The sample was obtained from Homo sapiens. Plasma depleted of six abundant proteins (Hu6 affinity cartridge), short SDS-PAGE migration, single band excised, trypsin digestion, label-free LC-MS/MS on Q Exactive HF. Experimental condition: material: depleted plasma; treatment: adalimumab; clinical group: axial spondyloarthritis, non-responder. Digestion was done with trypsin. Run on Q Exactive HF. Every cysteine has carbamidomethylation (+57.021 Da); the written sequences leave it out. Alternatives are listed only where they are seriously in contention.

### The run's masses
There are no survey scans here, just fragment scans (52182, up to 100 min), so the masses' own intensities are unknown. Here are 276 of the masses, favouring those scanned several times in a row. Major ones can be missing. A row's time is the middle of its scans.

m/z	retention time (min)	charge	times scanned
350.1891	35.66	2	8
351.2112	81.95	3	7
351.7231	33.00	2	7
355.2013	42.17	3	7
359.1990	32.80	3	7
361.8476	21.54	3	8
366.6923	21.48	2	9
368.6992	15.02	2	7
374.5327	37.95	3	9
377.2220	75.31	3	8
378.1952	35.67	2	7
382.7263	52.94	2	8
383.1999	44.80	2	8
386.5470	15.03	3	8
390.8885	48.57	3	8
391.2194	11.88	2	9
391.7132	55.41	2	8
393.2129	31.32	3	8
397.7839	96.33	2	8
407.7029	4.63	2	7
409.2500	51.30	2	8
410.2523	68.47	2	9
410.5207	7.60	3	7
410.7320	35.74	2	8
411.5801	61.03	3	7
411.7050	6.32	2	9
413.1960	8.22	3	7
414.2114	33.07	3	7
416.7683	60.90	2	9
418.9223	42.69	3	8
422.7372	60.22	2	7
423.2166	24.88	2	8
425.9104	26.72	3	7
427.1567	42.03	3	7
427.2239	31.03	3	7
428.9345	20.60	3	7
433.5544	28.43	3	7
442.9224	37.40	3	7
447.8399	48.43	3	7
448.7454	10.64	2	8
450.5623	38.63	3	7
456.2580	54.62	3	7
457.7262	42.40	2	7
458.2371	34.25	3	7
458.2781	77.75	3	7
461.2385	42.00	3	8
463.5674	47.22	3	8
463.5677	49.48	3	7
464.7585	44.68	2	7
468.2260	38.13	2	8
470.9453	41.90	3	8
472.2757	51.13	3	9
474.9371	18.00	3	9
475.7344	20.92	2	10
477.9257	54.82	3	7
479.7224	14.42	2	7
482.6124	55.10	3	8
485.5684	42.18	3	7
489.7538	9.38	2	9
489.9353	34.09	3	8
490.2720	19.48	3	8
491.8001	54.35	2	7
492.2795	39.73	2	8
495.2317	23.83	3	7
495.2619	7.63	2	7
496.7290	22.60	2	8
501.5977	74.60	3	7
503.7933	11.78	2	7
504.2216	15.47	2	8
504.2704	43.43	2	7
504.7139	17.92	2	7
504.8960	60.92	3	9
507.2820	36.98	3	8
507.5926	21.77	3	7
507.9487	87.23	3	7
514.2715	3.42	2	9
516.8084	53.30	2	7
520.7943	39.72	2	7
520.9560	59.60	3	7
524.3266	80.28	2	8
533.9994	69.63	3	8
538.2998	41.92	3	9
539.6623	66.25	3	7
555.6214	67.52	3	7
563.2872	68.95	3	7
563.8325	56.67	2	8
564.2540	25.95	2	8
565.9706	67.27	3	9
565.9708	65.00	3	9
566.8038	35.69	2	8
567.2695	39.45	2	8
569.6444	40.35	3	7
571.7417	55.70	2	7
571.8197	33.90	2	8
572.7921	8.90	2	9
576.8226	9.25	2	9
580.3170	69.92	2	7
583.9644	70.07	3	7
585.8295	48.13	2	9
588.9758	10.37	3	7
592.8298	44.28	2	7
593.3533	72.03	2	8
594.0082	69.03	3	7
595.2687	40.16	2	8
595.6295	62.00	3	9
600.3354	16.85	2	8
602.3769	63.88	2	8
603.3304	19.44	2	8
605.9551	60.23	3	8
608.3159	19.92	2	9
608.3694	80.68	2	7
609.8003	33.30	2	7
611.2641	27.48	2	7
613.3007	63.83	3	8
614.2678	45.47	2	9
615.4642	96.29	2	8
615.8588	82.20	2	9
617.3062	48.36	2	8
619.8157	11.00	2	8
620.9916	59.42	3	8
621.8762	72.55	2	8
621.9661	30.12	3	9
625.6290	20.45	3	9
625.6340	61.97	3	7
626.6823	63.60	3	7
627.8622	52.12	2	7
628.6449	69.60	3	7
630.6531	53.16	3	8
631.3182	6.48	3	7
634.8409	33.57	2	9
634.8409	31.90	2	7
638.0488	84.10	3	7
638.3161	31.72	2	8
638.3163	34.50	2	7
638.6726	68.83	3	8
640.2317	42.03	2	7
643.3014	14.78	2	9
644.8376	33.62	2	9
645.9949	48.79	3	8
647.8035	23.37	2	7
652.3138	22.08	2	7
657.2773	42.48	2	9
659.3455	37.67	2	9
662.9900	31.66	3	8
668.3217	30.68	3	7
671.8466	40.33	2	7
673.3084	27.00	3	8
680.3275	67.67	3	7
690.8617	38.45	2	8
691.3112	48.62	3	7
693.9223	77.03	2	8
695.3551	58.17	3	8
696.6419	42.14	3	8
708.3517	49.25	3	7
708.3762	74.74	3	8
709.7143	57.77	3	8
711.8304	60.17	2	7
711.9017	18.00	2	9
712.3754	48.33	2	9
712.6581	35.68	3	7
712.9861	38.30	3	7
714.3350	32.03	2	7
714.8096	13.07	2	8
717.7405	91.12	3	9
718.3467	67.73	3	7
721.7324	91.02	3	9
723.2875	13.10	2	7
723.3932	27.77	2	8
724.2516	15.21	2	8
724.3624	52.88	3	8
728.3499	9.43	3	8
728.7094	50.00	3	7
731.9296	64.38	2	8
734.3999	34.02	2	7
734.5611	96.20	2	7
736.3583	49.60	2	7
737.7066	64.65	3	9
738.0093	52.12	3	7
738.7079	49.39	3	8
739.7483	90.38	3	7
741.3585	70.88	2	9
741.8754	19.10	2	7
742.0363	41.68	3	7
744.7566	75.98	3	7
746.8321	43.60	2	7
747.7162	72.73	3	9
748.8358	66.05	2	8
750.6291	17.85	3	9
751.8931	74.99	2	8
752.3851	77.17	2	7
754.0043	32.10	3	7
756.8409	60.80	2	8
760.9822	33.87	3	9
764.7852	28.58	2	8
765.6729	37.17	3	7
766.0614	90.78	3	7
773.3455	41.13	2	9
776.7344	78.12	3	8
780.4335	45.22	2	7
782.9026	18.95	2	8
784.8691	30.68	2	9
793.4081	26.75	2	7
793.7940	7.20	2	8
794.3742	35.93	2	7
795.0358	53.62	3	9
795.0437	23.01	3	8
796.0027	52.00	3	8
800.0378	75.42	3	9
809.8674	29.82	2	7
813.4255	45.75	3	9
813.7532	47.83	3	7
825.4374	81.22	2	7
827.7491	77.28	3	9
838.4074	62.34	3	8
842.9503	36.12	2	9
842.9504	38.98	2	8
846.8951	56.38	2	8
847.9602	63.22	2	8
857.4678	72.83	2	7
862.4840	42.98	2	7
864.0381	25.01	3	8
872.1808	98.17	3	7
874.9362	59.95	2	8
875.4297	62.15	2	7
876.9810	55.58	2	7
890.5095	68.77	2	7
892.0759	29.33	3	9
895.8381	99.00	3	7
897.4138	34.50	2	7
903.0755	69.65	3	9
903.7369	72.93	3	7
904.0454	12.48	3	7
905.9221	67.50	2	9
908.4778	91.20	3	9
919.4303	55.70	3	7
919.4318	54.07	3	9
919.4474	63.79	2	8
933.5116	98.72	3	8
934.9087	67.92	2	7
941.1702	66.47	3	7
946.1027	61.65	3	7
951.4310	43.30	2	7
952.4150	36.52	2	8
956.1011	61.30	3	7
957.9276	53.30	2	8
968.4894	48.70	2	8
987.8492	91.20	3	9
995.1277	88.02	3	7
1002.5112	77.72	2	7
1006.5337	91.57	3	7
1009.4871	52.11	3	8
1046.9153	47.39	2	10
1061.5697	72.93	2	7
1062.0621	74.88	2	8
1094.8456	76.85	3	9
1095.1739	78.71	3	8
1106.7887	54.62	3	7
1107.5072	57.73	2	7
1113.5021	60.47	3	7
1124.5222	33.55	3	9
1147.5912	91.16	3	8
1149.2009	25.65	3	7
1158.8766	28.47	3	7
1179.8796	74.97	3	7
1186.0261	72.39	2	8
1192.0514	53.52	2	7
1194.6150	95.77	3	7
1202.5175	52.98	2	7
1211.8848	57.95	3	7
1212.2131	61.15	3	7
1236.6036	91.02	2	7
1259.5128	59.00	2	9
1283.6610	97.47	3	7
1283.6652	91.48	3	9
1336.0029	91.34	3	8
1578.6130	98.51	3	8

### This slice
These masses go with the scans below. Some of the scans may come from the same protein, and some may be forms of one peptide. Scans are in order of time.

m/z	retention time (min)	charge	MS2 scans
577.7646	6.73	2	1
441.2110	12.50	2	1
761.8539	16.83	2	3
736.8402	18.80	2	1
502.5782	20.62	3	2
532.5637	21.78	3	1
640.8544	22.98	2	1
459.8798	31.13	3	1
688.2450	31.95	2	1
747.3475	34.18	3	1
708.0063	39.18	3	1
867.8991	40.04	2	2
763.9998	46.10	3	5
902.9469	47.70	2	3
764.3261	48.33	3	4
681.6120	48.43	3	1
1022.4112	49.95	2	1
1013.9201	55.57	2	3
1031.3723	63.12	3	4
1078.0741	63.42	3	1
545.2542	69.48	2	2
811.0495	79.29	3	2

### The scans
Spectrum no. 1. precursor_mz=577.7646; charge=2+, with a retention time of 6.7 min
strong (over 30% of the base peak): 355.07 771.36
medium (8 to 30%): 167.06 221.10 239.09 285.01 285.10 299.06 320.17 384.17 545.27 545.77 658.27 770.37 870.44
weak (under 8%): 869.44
Ions assigned:
771.36 y(6)
221.10 b(2)-CH4SO
384.17 b(3)
285.10 b(2)
658.27 y(5)
545.77 prec-CH4SO++
320.17 b(3)-CH4SO
Interpretation: M(ox)HVLHCQ(deam)GR, probability 75%

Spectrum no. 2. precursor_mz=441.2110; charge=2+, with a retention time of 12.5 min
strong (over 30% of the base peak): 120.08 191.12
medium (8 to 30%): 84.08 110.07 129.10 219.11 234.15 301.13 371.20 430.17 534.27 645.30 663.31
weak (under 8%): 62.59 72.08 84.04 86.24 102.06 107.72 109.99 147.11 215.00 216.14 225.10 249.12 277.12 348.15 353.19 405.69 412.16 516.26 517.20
Ions assigned:
191.12 a(2)
120.08 immonium F
663.31 y(5)
219.11 b(2)
534.27 y(4)
371.20 y(3)
110.07 immonium H
430.17 internal Q(deam)YH
84.08 immonium K-NH3
234.15 y(2)
129.10 y(1)-H2O
301.13 internal YH
645.30 y(5)-H2O
353.19 y(3)-H2O
249.12 internal FQ(deam)-CO
225.10 internal HS
405.69 y(6)++
277.12 internal FQ(deam)
348.15 b(3)
517.20 internal Q(deam)YHS
147.11 y(1)
516.26 y(4)-H2O
216.14 y(2)-H2O
Interpretation: AFQ(deam)YHSK, probability 99%

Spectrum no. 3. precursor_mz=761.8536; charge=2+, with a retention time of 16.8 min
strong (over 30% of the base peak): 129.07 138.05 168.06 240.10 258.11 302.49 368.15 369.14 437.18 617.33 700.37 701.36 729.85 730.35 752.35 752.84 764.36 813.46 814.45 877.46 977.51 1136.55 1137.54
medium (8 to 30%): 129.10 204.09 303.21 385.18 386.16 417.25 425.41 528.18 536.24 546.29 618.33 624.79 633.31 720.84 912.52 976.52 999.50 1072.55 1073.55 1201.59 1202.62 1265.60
Ions assigned: -
Interpretation: no peptide assigned

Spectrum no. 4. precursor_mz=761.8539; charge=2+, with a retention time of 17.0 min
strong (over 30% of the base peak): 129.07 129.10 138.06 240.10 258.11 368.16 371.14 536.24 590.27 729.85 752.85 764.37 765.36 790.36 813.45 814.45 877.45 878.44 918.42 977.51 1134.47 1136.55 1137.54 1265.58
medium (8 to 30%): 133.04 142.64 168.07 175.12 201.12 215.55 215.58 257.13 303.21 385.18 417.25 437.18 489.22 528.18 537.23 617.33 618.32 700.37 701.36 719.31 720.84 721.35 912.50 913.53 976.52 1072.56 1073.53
Ions assigned:
240.10 b(2)-H2O
878.44 y(7)
368.16 b(3)-H2O
258.11 b(2)
1137.54 y(9)
729.85 prec-CH4SO++
752.85 prec-H2O++
765.36 y(6)
977.51 y(8)
129.10 y(1)-H2O
618.32 y(5)
528.18 b(4)-H2O
303.21 y(2)
133.04 immonium C(cam)
Interpretation: EQQCVIM(ox)AEN(deam)RK, probability 85%

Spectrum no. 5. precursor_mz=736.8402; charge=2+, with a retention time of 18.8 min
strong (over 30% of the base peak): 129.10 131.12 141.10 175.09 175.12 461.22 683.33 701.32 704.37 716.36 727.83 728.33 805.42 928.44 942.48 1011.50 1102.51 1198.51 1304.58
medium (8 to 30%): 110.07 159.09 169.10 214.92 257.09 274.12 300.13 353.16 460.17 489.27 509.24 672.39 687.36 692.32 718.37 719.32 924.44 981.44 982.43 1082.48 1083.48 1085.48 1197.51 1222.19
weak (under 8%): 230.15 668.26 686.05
Ions assigned:
942.48 y(8)
1102.51 y(9)
805.42 y(7)
704.37 y(6)
701.32 y(11)++
175.12 y(1)
141.10 a(2)
1304.58 y(10)
728.33 prec-NH3++
727.83 prec-H2O++
169.10 b(2)
353.16 b(3)-H2O
300.13 internal PW(ox)
159.09 immonium W
460.17 internal PW(ox)C
489.27 y(4)
692.32 y(11)-H2O++
110.07 immonium H
1085.48 y(9)-NH3
668.26 b(5)
Interpretation: APW(ox)CHTTNSQVR, probability 90%

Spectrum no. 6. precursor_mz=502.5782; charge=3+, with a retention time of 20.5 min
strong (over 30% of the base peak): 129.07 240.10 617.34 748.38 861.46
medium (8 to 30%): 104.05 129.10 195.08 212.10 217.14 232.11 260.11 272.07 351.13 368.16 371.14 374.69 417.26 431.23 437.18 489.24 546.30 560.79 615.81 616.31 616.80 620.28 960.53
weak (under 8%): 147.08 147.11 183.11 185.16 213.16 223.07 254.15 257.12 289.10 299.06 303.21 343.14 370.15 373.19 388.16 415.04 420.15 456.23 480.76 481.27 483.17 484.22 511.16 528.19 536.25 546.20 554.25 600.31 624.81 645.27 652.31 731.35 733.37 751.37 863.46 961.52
Relative to scan 4, this peptide measures about 16.98 Da lighter. Recurring here: scan 4's y(2). Moved by the same mass: that scan's y(6) to 748.38, y(7) to 861.46, y(8) to 960.53.
Ions assigned:
748.38 y(6)
617.34 y(5)
240.10 b(2)-H2O
861.46 y(7)
546.30 y(4)
232.11 internal CV-CO
417.26 y(3)
431.23 y(7)++
260.11 internal CV
368.16 b(3)-H2O
616.31 y(10)-NH3++
374.69 y(6)++
560.79 y(9)++
960.53 y(8)
615.81 y(10)-H2O++
104.05 immonium M
129.10 y(1)-H2O
624.81 y(10)++
373.19 internal CVI
388.16 internal QCV
546.20 b(4)
185.16 internal VI-CO
528.19 b(4)-H2O
289.10 internal QC
731.35 y(6)-NH3
645.27 b(5)
257.12 internal QQ
147.11 y(1)
213.16 internal VI
600.31 y(5)-NH3
303.21 y(2)
480.76 y(8)++
Interpretation: EQQCVIMAENRK, probability 99%

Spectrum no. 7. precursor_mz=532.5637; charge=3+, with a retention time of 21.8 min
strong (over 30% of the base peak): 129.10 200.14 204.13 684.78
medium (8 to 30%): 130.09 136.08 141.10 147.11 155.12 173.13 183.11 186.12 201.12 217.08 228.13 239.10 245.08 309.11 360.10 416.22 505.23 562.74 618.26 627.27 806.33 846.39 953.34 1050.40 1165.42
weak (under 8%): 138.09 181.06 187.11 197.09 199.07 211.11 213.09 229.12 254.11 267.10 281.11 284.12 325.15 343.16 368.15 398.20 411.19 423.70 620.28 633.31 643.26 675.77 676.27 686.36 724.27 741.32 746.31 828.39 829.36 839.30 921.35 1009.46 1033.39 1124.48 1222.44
Ions assigned:
200.14 a(2)
204.13 y(2)
684.78 y(11)++
129.10 y(1)-H2O
228.13 b(2)
416.22 y(4)
505.23 y(8)++
627.27 y(10)++
136.08 immonium Y
201.12 internal LD-CO
217.08 internal DE-CO
147.11 y(1)
186.12 y(2)-H2O
846.39 y(7)
562.74 y(9)++
245.08 internal DE
360.10 internal DEN(deam)
618.26 y(10)-H2O++
130.09 y(1)-NH3
325.15 b(3)-H2O
741.32 y(12)++
398.20 y(4)-H2O
211.11 b(2)-NH3
1009.46 y(8)
213.09 internal PD
676.27 y(11)-NH3++
675.77 y(11)-H2O++
187.11 y(2)-NH3
686.36 y(6)
1124.48 y(9)
343.16 b(3)
828.39 y(7)-H2O
229.12 internal LD
423.70 y(7)++
829.36 y(7)-NH3
Interpretation: NLDEN(deam)YCRNPDGK, probability 99%

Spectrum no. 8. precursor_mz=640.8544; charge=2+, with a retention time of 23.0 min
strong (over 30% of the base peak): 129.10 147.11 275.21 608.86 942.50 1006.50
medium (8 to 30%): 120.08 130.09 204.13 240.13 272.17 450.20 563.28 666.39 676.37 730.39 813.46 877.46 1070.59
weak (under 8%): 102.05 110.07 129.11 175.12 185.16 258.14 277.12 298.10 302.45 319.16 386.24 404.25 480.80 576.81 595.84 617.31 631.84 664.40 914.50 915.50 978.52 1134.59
Ions assigned:
129.10 y(1)-H2O
608.86 prec-CH4SO++
1006.50 b(8)
942.50 b(8)-CH4SO
275.21 y(2)
147.11 y(1)
730.39 b(6)
120.08 immonium F
877.46 b(7)
130.09 y(1)-NH3
666.39 b(6)-CH4SO
813.46 b(7)-CH4SO
617.31 b(5)
386.24 y(3)-H2O
102.05 immonium E
664.40 y(5)
129.11 immonium R
404.25 y(3)
1134.59 b(9)
631.84 prec-H2O++
Interpretation: M(ox)RDVVLFEKK, probability 99%

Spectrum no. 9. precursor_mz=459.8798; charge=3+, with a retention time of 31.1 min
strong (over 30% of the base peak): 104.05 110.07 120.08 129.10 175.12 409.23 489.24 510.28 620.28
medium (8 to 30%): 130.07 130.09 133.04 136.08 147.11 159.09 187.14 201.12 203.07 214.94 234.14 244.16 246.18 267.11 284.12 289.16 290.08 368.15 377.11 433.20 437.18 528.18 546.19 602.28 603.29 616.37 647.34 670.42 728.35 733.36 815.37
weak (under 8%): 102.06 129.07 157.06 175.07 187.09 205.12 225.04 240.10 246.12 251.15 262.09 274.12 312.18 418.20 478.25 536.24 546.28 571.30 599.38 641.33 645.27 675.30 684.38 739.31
Compared with scan 6, this peptide measures about 128.10 Da lighter. The peaks in common include that scan's b(4) and b(5). Moved by the same mass: that scan's y(2) to 175.12 (y(1) here), y(3) to 289.16 (y(2) here), y(4) to 418.20 (y(3) here), y(5) to 489.24 (y(4) here), y(6) to 620.28 (y(5) here).
Ions assigned:
620.28 y(5)
175.12 y(1)
489.24 y(4)
104.05 immonium M
289.16 y(2)
733.36 y(6)
133.04 immonium C(cam)
368.15 b(3)-H2O
528.18 b(4)-H2O
546.19 b(4)
240.10 b(2)-H2O
102.06 a(1)
645.27 b(5)
418.20 y(3)
Interpretation: EQQCVIMAENR, probability 99%

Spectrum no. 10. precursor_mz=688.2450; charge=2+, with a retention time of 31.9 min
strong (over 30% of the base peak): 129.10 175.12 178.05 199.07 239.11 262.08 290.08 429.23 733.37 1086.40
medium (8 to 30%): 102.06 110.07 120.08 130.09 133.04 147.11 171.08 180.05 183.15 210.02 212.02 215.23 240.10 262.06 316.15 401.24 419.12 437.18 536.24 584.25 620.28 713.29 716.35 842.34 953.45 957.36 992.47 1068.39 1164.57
Ions assigned: -
Interpretation: not identified

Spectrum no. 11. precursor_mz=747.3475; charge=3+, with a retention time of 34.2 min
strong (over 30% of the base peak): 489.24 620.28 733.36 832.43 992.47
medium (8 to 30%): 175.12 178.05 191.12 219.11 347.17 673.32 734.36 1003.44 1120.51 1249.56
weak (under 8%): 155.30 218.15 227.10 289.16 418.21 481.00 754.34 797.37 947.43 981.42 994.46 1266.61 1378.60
Compared with scan 9, this peptide measures about 862.40 Da heavier. Shared peaks include that scan's y(1), y(2), y(3), y(4), y(5) and y(6).
Ions assigned:
733.36 y(6)
620.28 y(5)
832.43 y(7)
992.47 y(8)
489.24 y(4)
191.12 a(2)
347.17 b(3)
219.11 b(2)
1120.51 b(9)
175.12 y(1)
1249.56 y(10)
754.34 b(12)++
289.16 y(2)
947.43 y(15)++
418.21 y(3)
797.37 y(13)++
1378.60 y(11)
Interpretation: AFQYHSKEQ(deam)QCVIMAENR, probability 70%; AFQYHSKEQQ(deam)CVIMAENR, probability 25%

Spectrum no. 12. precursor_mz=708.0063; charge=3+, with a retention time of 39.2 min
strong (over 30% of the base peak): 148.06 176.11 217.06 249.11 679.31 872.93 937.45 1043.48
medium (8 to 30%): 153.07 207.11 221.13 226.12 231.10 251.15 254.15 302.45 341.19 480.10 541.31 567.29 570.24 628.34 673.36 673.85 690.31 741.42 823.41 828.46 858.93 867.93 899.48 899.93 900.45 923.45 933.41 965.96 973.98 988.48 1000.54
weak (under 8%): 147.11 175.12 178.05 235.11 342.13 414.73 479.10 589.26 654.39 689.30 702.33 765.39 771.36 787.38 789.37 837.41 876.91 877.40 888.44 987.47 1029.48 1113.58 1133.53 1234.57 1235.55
Ions assigned:
937.45 b(17)++
249.11 y(2)
148.06 y(1)
872.93 b(16)++
673.85 b(12)++ iso1
673.36 b(12)++
231.10 y(2)-H2O
933.41 y(8)
1234.57 y(11)
789.37 b(7)
702.33 b(6)
771.36 b(7)-H2O
1029.48 y(9)-NH3
837.41 b(15)++
1133.53 y(10)
888.44 b(8)
589.26 b(5)
Interpretation: CRGQSISVTSIRPCAAETQ(deam), probability 99%

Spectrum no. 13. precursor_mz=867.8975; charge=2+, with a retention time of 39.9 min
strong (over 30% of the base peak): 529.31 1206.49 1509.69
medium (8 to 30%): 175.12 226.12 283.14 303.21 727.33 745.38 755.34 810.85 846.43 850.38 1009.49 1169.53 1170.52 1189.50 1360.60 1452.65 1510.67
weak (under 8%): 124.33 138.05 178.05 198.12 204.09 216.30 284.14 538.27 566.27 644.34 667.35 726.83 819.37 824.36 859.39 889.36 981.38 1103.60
Ions assigned:
529.31 y(4)
1206.49 b(10)
1509.69 y(12)
226.12 b(2)
303.21 y(2)
175.12 y(1)
755.34 y(12)++
1009.49 y(8)
846.43 y(7)
1169.53 y(9)
1452.65 y(11)
810.85 y(13)-NH3++
745.38 y(6)
283.14 b(3)
819.37 y(13)++
859.39 prec-NH3++
198.12 a(2)
566.27 b(5)
726.83 y(11)++
644.34 y(5)
889.36 b(7)
284.14 internal PW
Interpretation: PQGPWCYTTDPEKR, probability 99%

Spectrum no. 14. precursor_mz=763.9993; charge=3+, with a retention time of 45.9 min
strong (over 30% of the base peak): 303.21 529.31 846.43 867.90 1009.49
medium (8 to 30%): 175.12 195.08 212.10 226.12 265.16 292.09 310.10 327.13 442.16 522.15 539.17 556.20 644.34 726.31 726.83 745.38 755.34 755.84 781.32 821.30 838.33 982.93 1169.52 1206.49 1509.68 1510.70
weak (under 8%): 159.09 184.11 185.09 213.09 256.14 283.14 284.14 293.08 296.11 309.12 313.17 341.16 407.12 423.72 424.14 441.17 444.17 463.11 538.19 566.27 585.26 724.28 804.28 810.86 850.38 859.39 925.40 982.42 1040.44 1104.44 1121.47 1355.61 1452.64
Compared with scan 13, the neutral mass is about 555.20 Da heavier. Recurring here: that scan's y(6), y(7), y(8), y(9), y(11), y(11)++, y(12) and y(12)++. Moved by the same mass: scan 13's b(2) to 781.32 (b(7) here), b(3) to 838.33 (b(8) here), b(5) to 1121.47 (b(10) here).
Ions assigned:
529.31 y(4)
867.90 y(14)++
1009.49 y(8)
846.43 y(7)
303.21 y(2)
745.38 y(6)
755.84 y(12)++ iso1
442.16 internal PDND
1169.52 y(9)
755.34 y(12)++
838.33 b(8)
556.20 b(5)
175.12 y(1)
226.12 internal PQ
195.08 b(2)-NH3
212.10 b(2)
539.17 b(5)-NH3
644.34 y(5)
310.10 b(3)-NH3
726.83 y(11)++
327.13 b(3)
821.30 b(8)-NH3
1509.68 y(12)
781.32 b(7)
265.16 y(4)++
585.26 y(9)++
1452.64 y(11)
159.09 immonium W
284.14 internal PW
256.14 internal PW-CO
1355.61 y(10)
925.40 y(15)++
424.14 b(4)-NH3
184.11 a(2)
309.12 b(3)-H2O
423.72 y(7)++
810.86 y(13)-NH3++
341.16 internal GPW
213.09 internal PD
1121.47 b(10)
444.17 internal PWC
566.27 internal PQGPW
441.17 b(4)
283.14 internal PQG
1104.44 b(10)-NH3
185.09 internal PD-CO
538.19 b(5)-H2O
859.39 y(14)-NH3++
Interpretation: NPDNDPQGPWCYTTDPEKR, probability 99%

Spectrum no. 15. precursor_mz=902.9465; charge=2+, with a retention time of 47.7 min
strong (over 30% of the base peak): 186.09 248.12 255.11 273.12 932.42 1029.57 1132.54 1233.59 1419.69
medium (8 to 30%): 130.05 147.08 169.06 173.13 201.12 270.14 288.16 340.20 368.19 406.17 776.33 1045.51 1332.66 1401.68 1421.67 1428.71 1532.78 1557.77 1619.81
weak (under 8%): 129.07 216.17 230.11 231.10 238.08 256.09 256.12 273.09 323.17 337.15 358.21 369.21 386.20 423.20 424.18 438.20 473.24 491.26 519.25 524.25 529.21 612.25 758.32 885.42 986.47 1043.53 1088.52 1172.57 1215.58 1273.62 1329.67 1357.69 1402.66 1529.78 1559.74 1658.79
Ions assigned:
1419.69 y(13)
1233.59 y(11)
255.11 b(3)-H2O
932.42 y(8)
1132.54 y(10)
248.12 y(2)
273.12 b(3)
186.09 b(2)
1029.57 b(10)
1557.77 b(15)
1332.66 y(12)
1045.51 y(9)
147.08 y(1)
368.19 b(4)-H2O
776.33 y(7)
1532.78 y(14)
1428.71 b(14)
1619.81 y(15)
169.06 b(2)-NH3
130.05 y(1)-NH3
288.16 internal SIS
1401.68 y(13)-H2O
270.14 internal SIS-H2O
201.12 internal SI
173.13 internal SI-CO
1402.66 y(13)-NH3
1215.58 y(11)-H2O
230.11 y(2)-H2O
231.10 y(2)-NH3
1357.69 b(13)
473.24 b(5)
256.09 b(3)-NH3
529.21 internal PCAAE
129.07 y(1)-H2O
758.32 y(7)-H2O
386.20 b(4)
Interpretation: GQSISVTSIRPCAAETQ, probability 99%

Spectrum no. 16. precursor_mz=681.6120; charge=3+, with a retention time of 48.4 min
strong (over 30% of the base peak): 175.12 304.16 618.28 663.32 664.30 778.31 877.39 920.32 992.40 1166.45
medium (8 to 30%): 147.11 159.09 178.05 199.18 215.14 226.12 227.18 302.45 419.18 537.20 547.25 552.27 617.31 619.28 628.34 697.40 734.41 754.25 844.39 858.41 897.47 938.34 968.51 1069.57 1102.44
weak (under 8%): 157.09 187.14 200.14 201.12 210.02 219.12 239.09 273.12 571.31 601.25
Ions assigned:
778.31 y(6)
175.12 y(1)
618.28 y(5)
304.16 y(2)
992.40 y(8)
920.32 b(8)-H2O
877.39 y(7)
1166.45 b(10)
938.34 b(8)
754.25 b(6)
547.25 y(4)
1102.44 b(10)-CH4SO
419.18 y(3)
537.20 b(4)
601.25 y(5)-NH3
201.12 internal SL
Interpretation: M(ox)PYECGPSLDVCAQDER, probability 99%

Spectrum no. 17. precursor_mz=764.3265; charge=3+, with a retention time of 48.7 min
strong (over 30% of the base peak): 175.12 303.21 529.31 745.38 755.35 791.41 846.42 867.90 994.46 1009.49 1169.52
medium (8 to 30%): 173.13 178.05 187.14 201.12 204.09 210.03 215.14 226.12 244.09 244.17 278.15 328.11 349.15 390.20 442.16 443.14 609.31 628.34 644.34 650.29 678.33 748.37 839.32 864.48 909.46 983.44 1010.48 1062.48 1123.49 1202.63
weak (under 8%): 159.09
Relative to scan 14, the neutral mass is about 0.98 Da heavier. Recurring here: that scan's y(4), y(5), y(6), y(7), y(8), y(9), y(12)++ and y(14)++. Shifted by that mass: scan 14's b(3) to 328.11, b(4) to 442.16, b(8) to 839.32.
Ions assigned:
529.31 y(4)
867.90 y(14)++
1009.49 y(8)
846.42 y(7)
175.12 y(1)
303.21 y(2)
755.35 y(12)++
1169.52 y(9)
745.38 y(6)
442.16 b(4)
839.32 b(8)
226.12 internal PQ
644.34 y(5)
328.11 b(3)
159.09 immonium W
Interpretation: N(deam)PDNDPQGPWCYTTDPEKR, probability 85%; NPDN(deam)DPQGPWCYTTDPEKR, probability 10%

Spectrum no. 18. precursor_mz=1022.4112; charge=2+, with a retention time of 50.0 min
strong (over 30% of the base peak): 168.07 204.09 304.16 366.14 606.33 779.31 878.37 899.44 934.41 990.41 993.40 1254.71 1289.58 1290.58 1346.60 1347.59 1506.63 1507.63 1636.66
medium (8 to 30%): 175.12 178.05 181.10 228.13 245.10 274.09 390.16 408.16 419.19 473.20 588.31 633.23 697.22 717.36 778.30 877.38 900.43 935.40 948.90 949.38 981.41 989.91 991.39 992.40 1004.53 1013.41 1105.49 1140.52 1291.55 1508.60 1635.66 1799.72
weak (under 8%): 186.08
Compared with scan 16, this peptide measures about 0.99 Da heavier. The peaks in common include that scan's y(1), y(2) and y(3). Shifted by that mass: that scan's y(6) to 779.31, y(7) to 878.37, y(8) to 993.40.
Ions assigned:
1290.58 y(11)
1347.59 y(12)
304.16 y(2)
1507.63 y(13)
779.31 y(6)
878.37 y(7)
993.40 y(8)
1636.66 y(14)
990.41 prec-CH4SO++
175.12 y(1)
408.16 b(3)
948.90 y(16)++
1013.41 prec-H2O++
245.10 b(2)
473.20 b(4)-CH4SO
697.22 b(5)
419.19 y(3)
1799.72 y(15)
181.10 b(2)-CH4SO
633.23 b(5)-CH4SO
Interpretation: M(ox)PYECGPSLDVCAQ(deam)DER, probability 95%

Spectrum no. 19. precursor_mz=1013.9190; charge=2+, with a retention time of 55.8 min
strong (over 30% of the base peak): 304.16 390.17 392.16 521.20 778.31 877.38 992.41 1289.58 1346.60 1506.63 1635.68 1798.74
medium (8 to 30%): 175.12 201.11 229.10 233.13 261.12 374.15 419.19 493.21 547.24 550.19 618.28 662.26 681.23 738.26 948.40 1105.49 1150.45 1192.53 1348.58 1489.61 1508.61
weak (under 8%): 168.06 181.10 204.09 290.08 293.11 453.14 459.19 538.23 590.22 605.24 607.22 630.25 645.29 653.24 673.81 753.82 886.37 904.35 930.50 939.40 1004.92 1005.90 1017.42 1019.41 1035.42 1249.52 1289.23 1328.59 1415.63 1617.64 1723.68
Relative to scan 16, this peptide measures about 15.99 Da lighter. Recurring here: scan 16's y(1), y(2), y(3), y(4), y(5), y(6), y(7) and y(8). Shifted by that mass: scan 16's b(4) to 521.20, b(6) to 738.26, b(10) to 1150.45.
Ions assigned:
1346.60 y(12)
1289.58 y(11)
1506.63 y(13)
304.16 y(2)
992.41 y(8)
877.38 y(7)
392.16 b(3)
778.31 y(6)
521.20 b(4)
1635.68 y(14)
390.17 internal PYE
1798.74 y(15)
948.40 y(16)++
681.23 b(5)
618.28 y(5)
1105.49 y(9)
233.13 internal PY-CO
1150.45 b(10)
201.11 a(2)
175.12 y(1)
261.12 internal PY
419.19 y(3)
1192.53 y(10)
550.19 internal PYEC
229.10 b(2)
738.26 b(6)
374.15 b(3)-H2O
547.24 y(4)
493.21 a(4)
1489.61 y(13)-NH3
1035.42 b(9)
1004.92 prec-H2O++
1723.68 b(15)
753.82 y(13)++
607.22 internal PYECG
653.24 a(5)
1249.52 b(11)
645.29 y(11)++
293.11 internal YE
290.08 internal EC
453.14 internal YEC
1328.59 y(12)-H2O
1017.42 b(9)-H2O
673.81 y(12)++
Interpretation: MPYECGPSLDVCAQDER, probability 99%

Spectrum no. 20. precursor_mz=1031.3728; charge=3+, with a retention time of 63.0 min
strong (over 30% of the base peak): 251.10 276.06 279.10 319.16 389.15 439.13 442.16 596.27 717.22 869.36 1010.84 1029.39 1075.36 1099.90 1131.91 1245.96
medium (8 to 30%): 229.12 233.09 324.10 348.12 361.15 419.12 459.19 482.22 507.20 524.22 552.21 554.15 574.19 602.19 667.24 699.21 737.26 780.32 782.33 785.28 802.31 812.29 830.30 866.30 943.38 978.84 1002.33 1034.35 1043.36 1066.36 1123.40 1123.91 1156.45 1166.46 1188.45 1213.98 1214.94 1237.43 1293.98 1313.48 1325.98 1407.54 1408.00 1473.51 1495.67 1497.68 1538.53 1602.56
Ions assigned:
1131.91 y(18)++
279.10 b(2)
439.13 internal DYC
1075.36 y(17)++
717.22 b(5)
251.10 a(2)
1099.90 y(18)-CH4SO++
1010.84 y(16)++
1245.96 y(20)++
1029.39 y(9)
442.16 b(3)
869.36 y(8)
319.16 y(3)
276.06 internal CD
596.27 y(5)
389.15 internal CDI
554.15 internal DYCD
1043.36 y(17)-CH4SO++
324.10 internal YC
782.33 y(7)
830.30 b(6)
1066.36 y(17)-H2O++
1166.46 y(10)
1325.98 y(21)++
802.31 a(6)
482.22 y(4)
1188.45 y(19)++
978.84 y(16)-CH4SO++
1473.51 y(12)
552.21 internal YCDI
1123.40 y(18)-NH3++
699.21 b(5)-H2O
1293.98 y(21)-CH4SO++
1602.56 y(13)
602.19 b(4)
866.30 y(14)++
1237.43 y(20)-NH3++
943.38 b(7)
1156.45 y(19)-CH4SO++
1002.33 y(16)-NH3++
419.12 internal ECE
812.29 b(6)-H2O
1313.48 y(11)
229.12 internal DI
737.26 y(12)++
Interpretation: YDYCDILECEEECM(ox)HCSGENYDGK, probability 99%

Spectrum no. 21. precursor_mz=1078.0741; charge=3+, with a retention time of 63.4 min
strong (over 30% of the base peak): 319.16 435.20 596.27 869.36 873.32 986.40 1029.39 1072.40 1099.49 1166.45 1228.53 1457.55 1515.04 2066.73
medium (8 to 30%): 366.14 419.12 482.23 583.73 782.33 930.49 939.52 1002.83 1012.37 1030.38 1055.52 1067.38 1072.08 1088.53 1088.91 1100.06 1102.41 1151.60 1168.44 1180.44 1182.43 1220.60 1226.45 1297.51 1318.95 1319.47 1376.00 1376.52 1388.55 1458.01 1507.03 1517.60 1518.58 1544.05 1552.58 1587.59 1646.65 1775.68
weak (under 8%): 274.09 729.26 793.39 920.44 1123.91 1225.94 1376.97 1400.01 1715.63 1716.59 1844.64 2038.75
Relative to scan 20, the neutral mass is about 140.10 Da heavier. Recurring here: scan 20's y(3), y(4), y(5), y(7), y(8), y(9) and y(10).
Ions assigned:
873.32 b(6)
986.40 b(7)
1228.53 b(9)
1099.49 b(8)
1029.39 y(9)
1166.45 y(10)
1515.04 b(23)++
319.16 y(3)
1072.40 prec-NH3+++
869.36 y(8)
435.20 b(3)
1457.55 y(12)
2066.73 b(15)
596.27 y(5)
1775.68 b(13)
782.33 y(7)
1297.51 y(11)
1646.65 b(12)
482.23 y(4)
1102.41 b(16)++
1182.43 b(17)++
1180.44 y(19)++
1517.60 b(11)
583.73 y(10)++
1376.00 b(21)++
1072.08 prec-H2O+++
1388.55 b(10)
1012.37 y(9)-NH3
1002.83 y(16)++
1226.45 b(18)++ iso1
1318.95 b(20)++
419.12 internal ECE
1067.38 y(17)++
1715.63 y(14)
729.26 y(12)++
1123.91 y(18)++
1844.64 y(15)
1225.94 b(18)++
2038.75 a(15)
Interpretation: RYDYCDILECEEECMHCSGENYDGK, probability 99%

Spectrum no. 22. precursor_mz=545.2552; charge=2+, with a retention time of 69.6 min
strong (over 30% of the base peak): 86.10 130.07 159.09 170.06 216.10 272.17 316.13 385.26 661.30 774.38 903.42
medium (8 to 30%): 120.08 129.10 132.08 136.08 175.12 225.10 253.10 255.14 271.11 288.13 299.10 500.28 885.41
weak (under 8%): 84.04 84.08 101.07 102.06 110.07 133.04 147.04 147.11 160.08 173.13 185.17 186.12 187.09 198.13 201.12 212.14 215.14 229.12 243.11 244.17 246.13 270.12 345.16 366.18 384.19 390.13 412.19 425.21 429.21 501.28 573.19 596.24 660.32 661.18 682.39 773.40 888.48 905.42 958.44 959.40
Ions assigned: -
Interpretation: not identified

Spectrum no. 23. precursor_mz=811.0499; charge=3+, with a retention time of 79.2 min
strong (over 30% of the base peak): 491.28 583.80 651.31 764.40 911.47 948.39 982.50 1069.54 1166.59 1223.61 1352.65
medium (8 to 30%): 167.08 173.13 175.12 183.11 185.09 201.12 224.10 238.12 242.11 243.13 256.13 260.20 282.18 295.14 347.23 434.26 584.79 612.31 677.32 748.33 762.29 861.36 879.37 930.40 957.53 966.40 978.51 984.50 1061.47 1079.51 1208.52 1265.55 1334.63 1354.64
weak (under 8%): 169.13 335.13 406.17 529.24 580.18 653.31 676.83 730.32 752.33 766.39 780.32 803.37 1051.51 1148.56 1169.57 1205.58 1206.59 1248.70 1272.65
Ions assigned:
911.47 y(8)
651.31 y(6)
764.40 y(7)
1166.59 y(11)
1223.61 y(12)
982.50 y(9)
1069.54 y(10)
948.39 b(10)-H2O
491.28 y(5)
1352.65 y(13)
583.80 y(11)++
201.12 b(2)
173.13 a(2)
282.18 b(3)-H2O
224.10 internal GPS-H2O
861.36 b(9)-H2O
183.11 b(2)-H2O
347.23 y(3)
966.40 b(10)
879.37 b(9)
748.33 b(8)
1061.47 b(11)-H2O
612.31 y(12)++
1208.52 b(12)
1334.63 y(13)-H2O
243.13 internal LE
238.12 internal PSA-H2O
185.09 internal PS
167.08 internal PS-H2O
1265.55 b(13)
434.26 y(4)
256.13 internal PSA
242.11 internal GPS
260.20 y(2)
730.32 b(8)-H2O
1206.59 y(12)-NH3
676.83 y(13)++
529.24 b(5)-H2O
Interpretation: VTVSCSGGMSLEGPSAFLCGSSLK, probability 99%

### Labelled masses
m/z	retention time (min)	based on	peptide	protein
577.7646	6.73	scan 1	M(ox)HVLHCQ(deam)GR (uncertain)	C7, if the peptide is right
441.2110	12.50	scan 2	AFQ(deam)YHSK	PLG (or a close relative)
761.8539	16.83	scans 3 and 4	EQQCVIM(ox)AEN(deam)RK	PLG (or a close relative)
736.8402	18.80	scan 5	APW(ox)CHTTNSQVR	PLG
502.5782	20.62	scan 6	EQQCVIMAENRK	PLG (or a close relative)
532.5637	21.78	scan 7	NLDEN(deam)YCRNPDGK	PLG
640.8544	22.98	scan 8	M(ox)RDVVLFEKK	PLG
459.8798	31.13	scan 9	EQQCVIMAENR	PLG (or a close relative)
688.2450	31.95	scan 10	unknown	-
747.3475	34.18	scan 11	AFQYHSKEQ(deam)QCVIMAENR (site uncertain)	PLG (or a close relative)
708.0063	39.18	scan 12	CRGQSISVTSIRPCAAETQ(deam)	C7
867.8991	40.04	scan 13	PQGPWCYTTDPEKR	PLG
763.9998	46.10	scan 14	NPDNDPQGPWCYTTDPEKR	PLG
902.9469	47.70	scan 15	GQSISVTSIRPCAAETQ	C7
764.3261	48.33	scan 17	N(deam)PDNDPQGPWCYTTDPEKR (site uncertain)	PLG
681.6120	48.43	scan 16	M(ox)PYECGPSLDVCAQDER	C7
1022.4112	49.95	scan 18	M(ox)PYECGPSLDVCAQ(deam)DER	C7
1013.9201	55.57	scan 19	MPYECGPSLDVCAQDER	C7
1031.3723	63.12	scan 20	YDYCDILECEEECM(ox)HCSGENYDGK	PLG
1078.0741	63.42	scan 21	RYDYCDILECEEECMHCSGENYDGK	PLG
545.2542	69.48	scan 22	unknown	-
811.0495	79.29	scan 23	VTVSCSGGMSLEGPSAFLCGSSLK	C7

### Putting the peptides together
- Scans 2, 4, 5, 6, 7, 8, 9, 11, 13, 14, 17, 20 and 21: 11 peptides of Plasminogen (PLG, P00747). These scans cover residues 63-81, 88-97, 154-196, 318-330 and 332-343 of its 810 residues. 4 of the peptides could also come from a close relative.
- Scans 12, 15, 16, 18, 19 and 23: 4 peptides of Complement component C7 (C7, P10643). These scans cover residues 655-678, 717-733 and 825-843 of its 843 residues. Scan 1 may belong here too.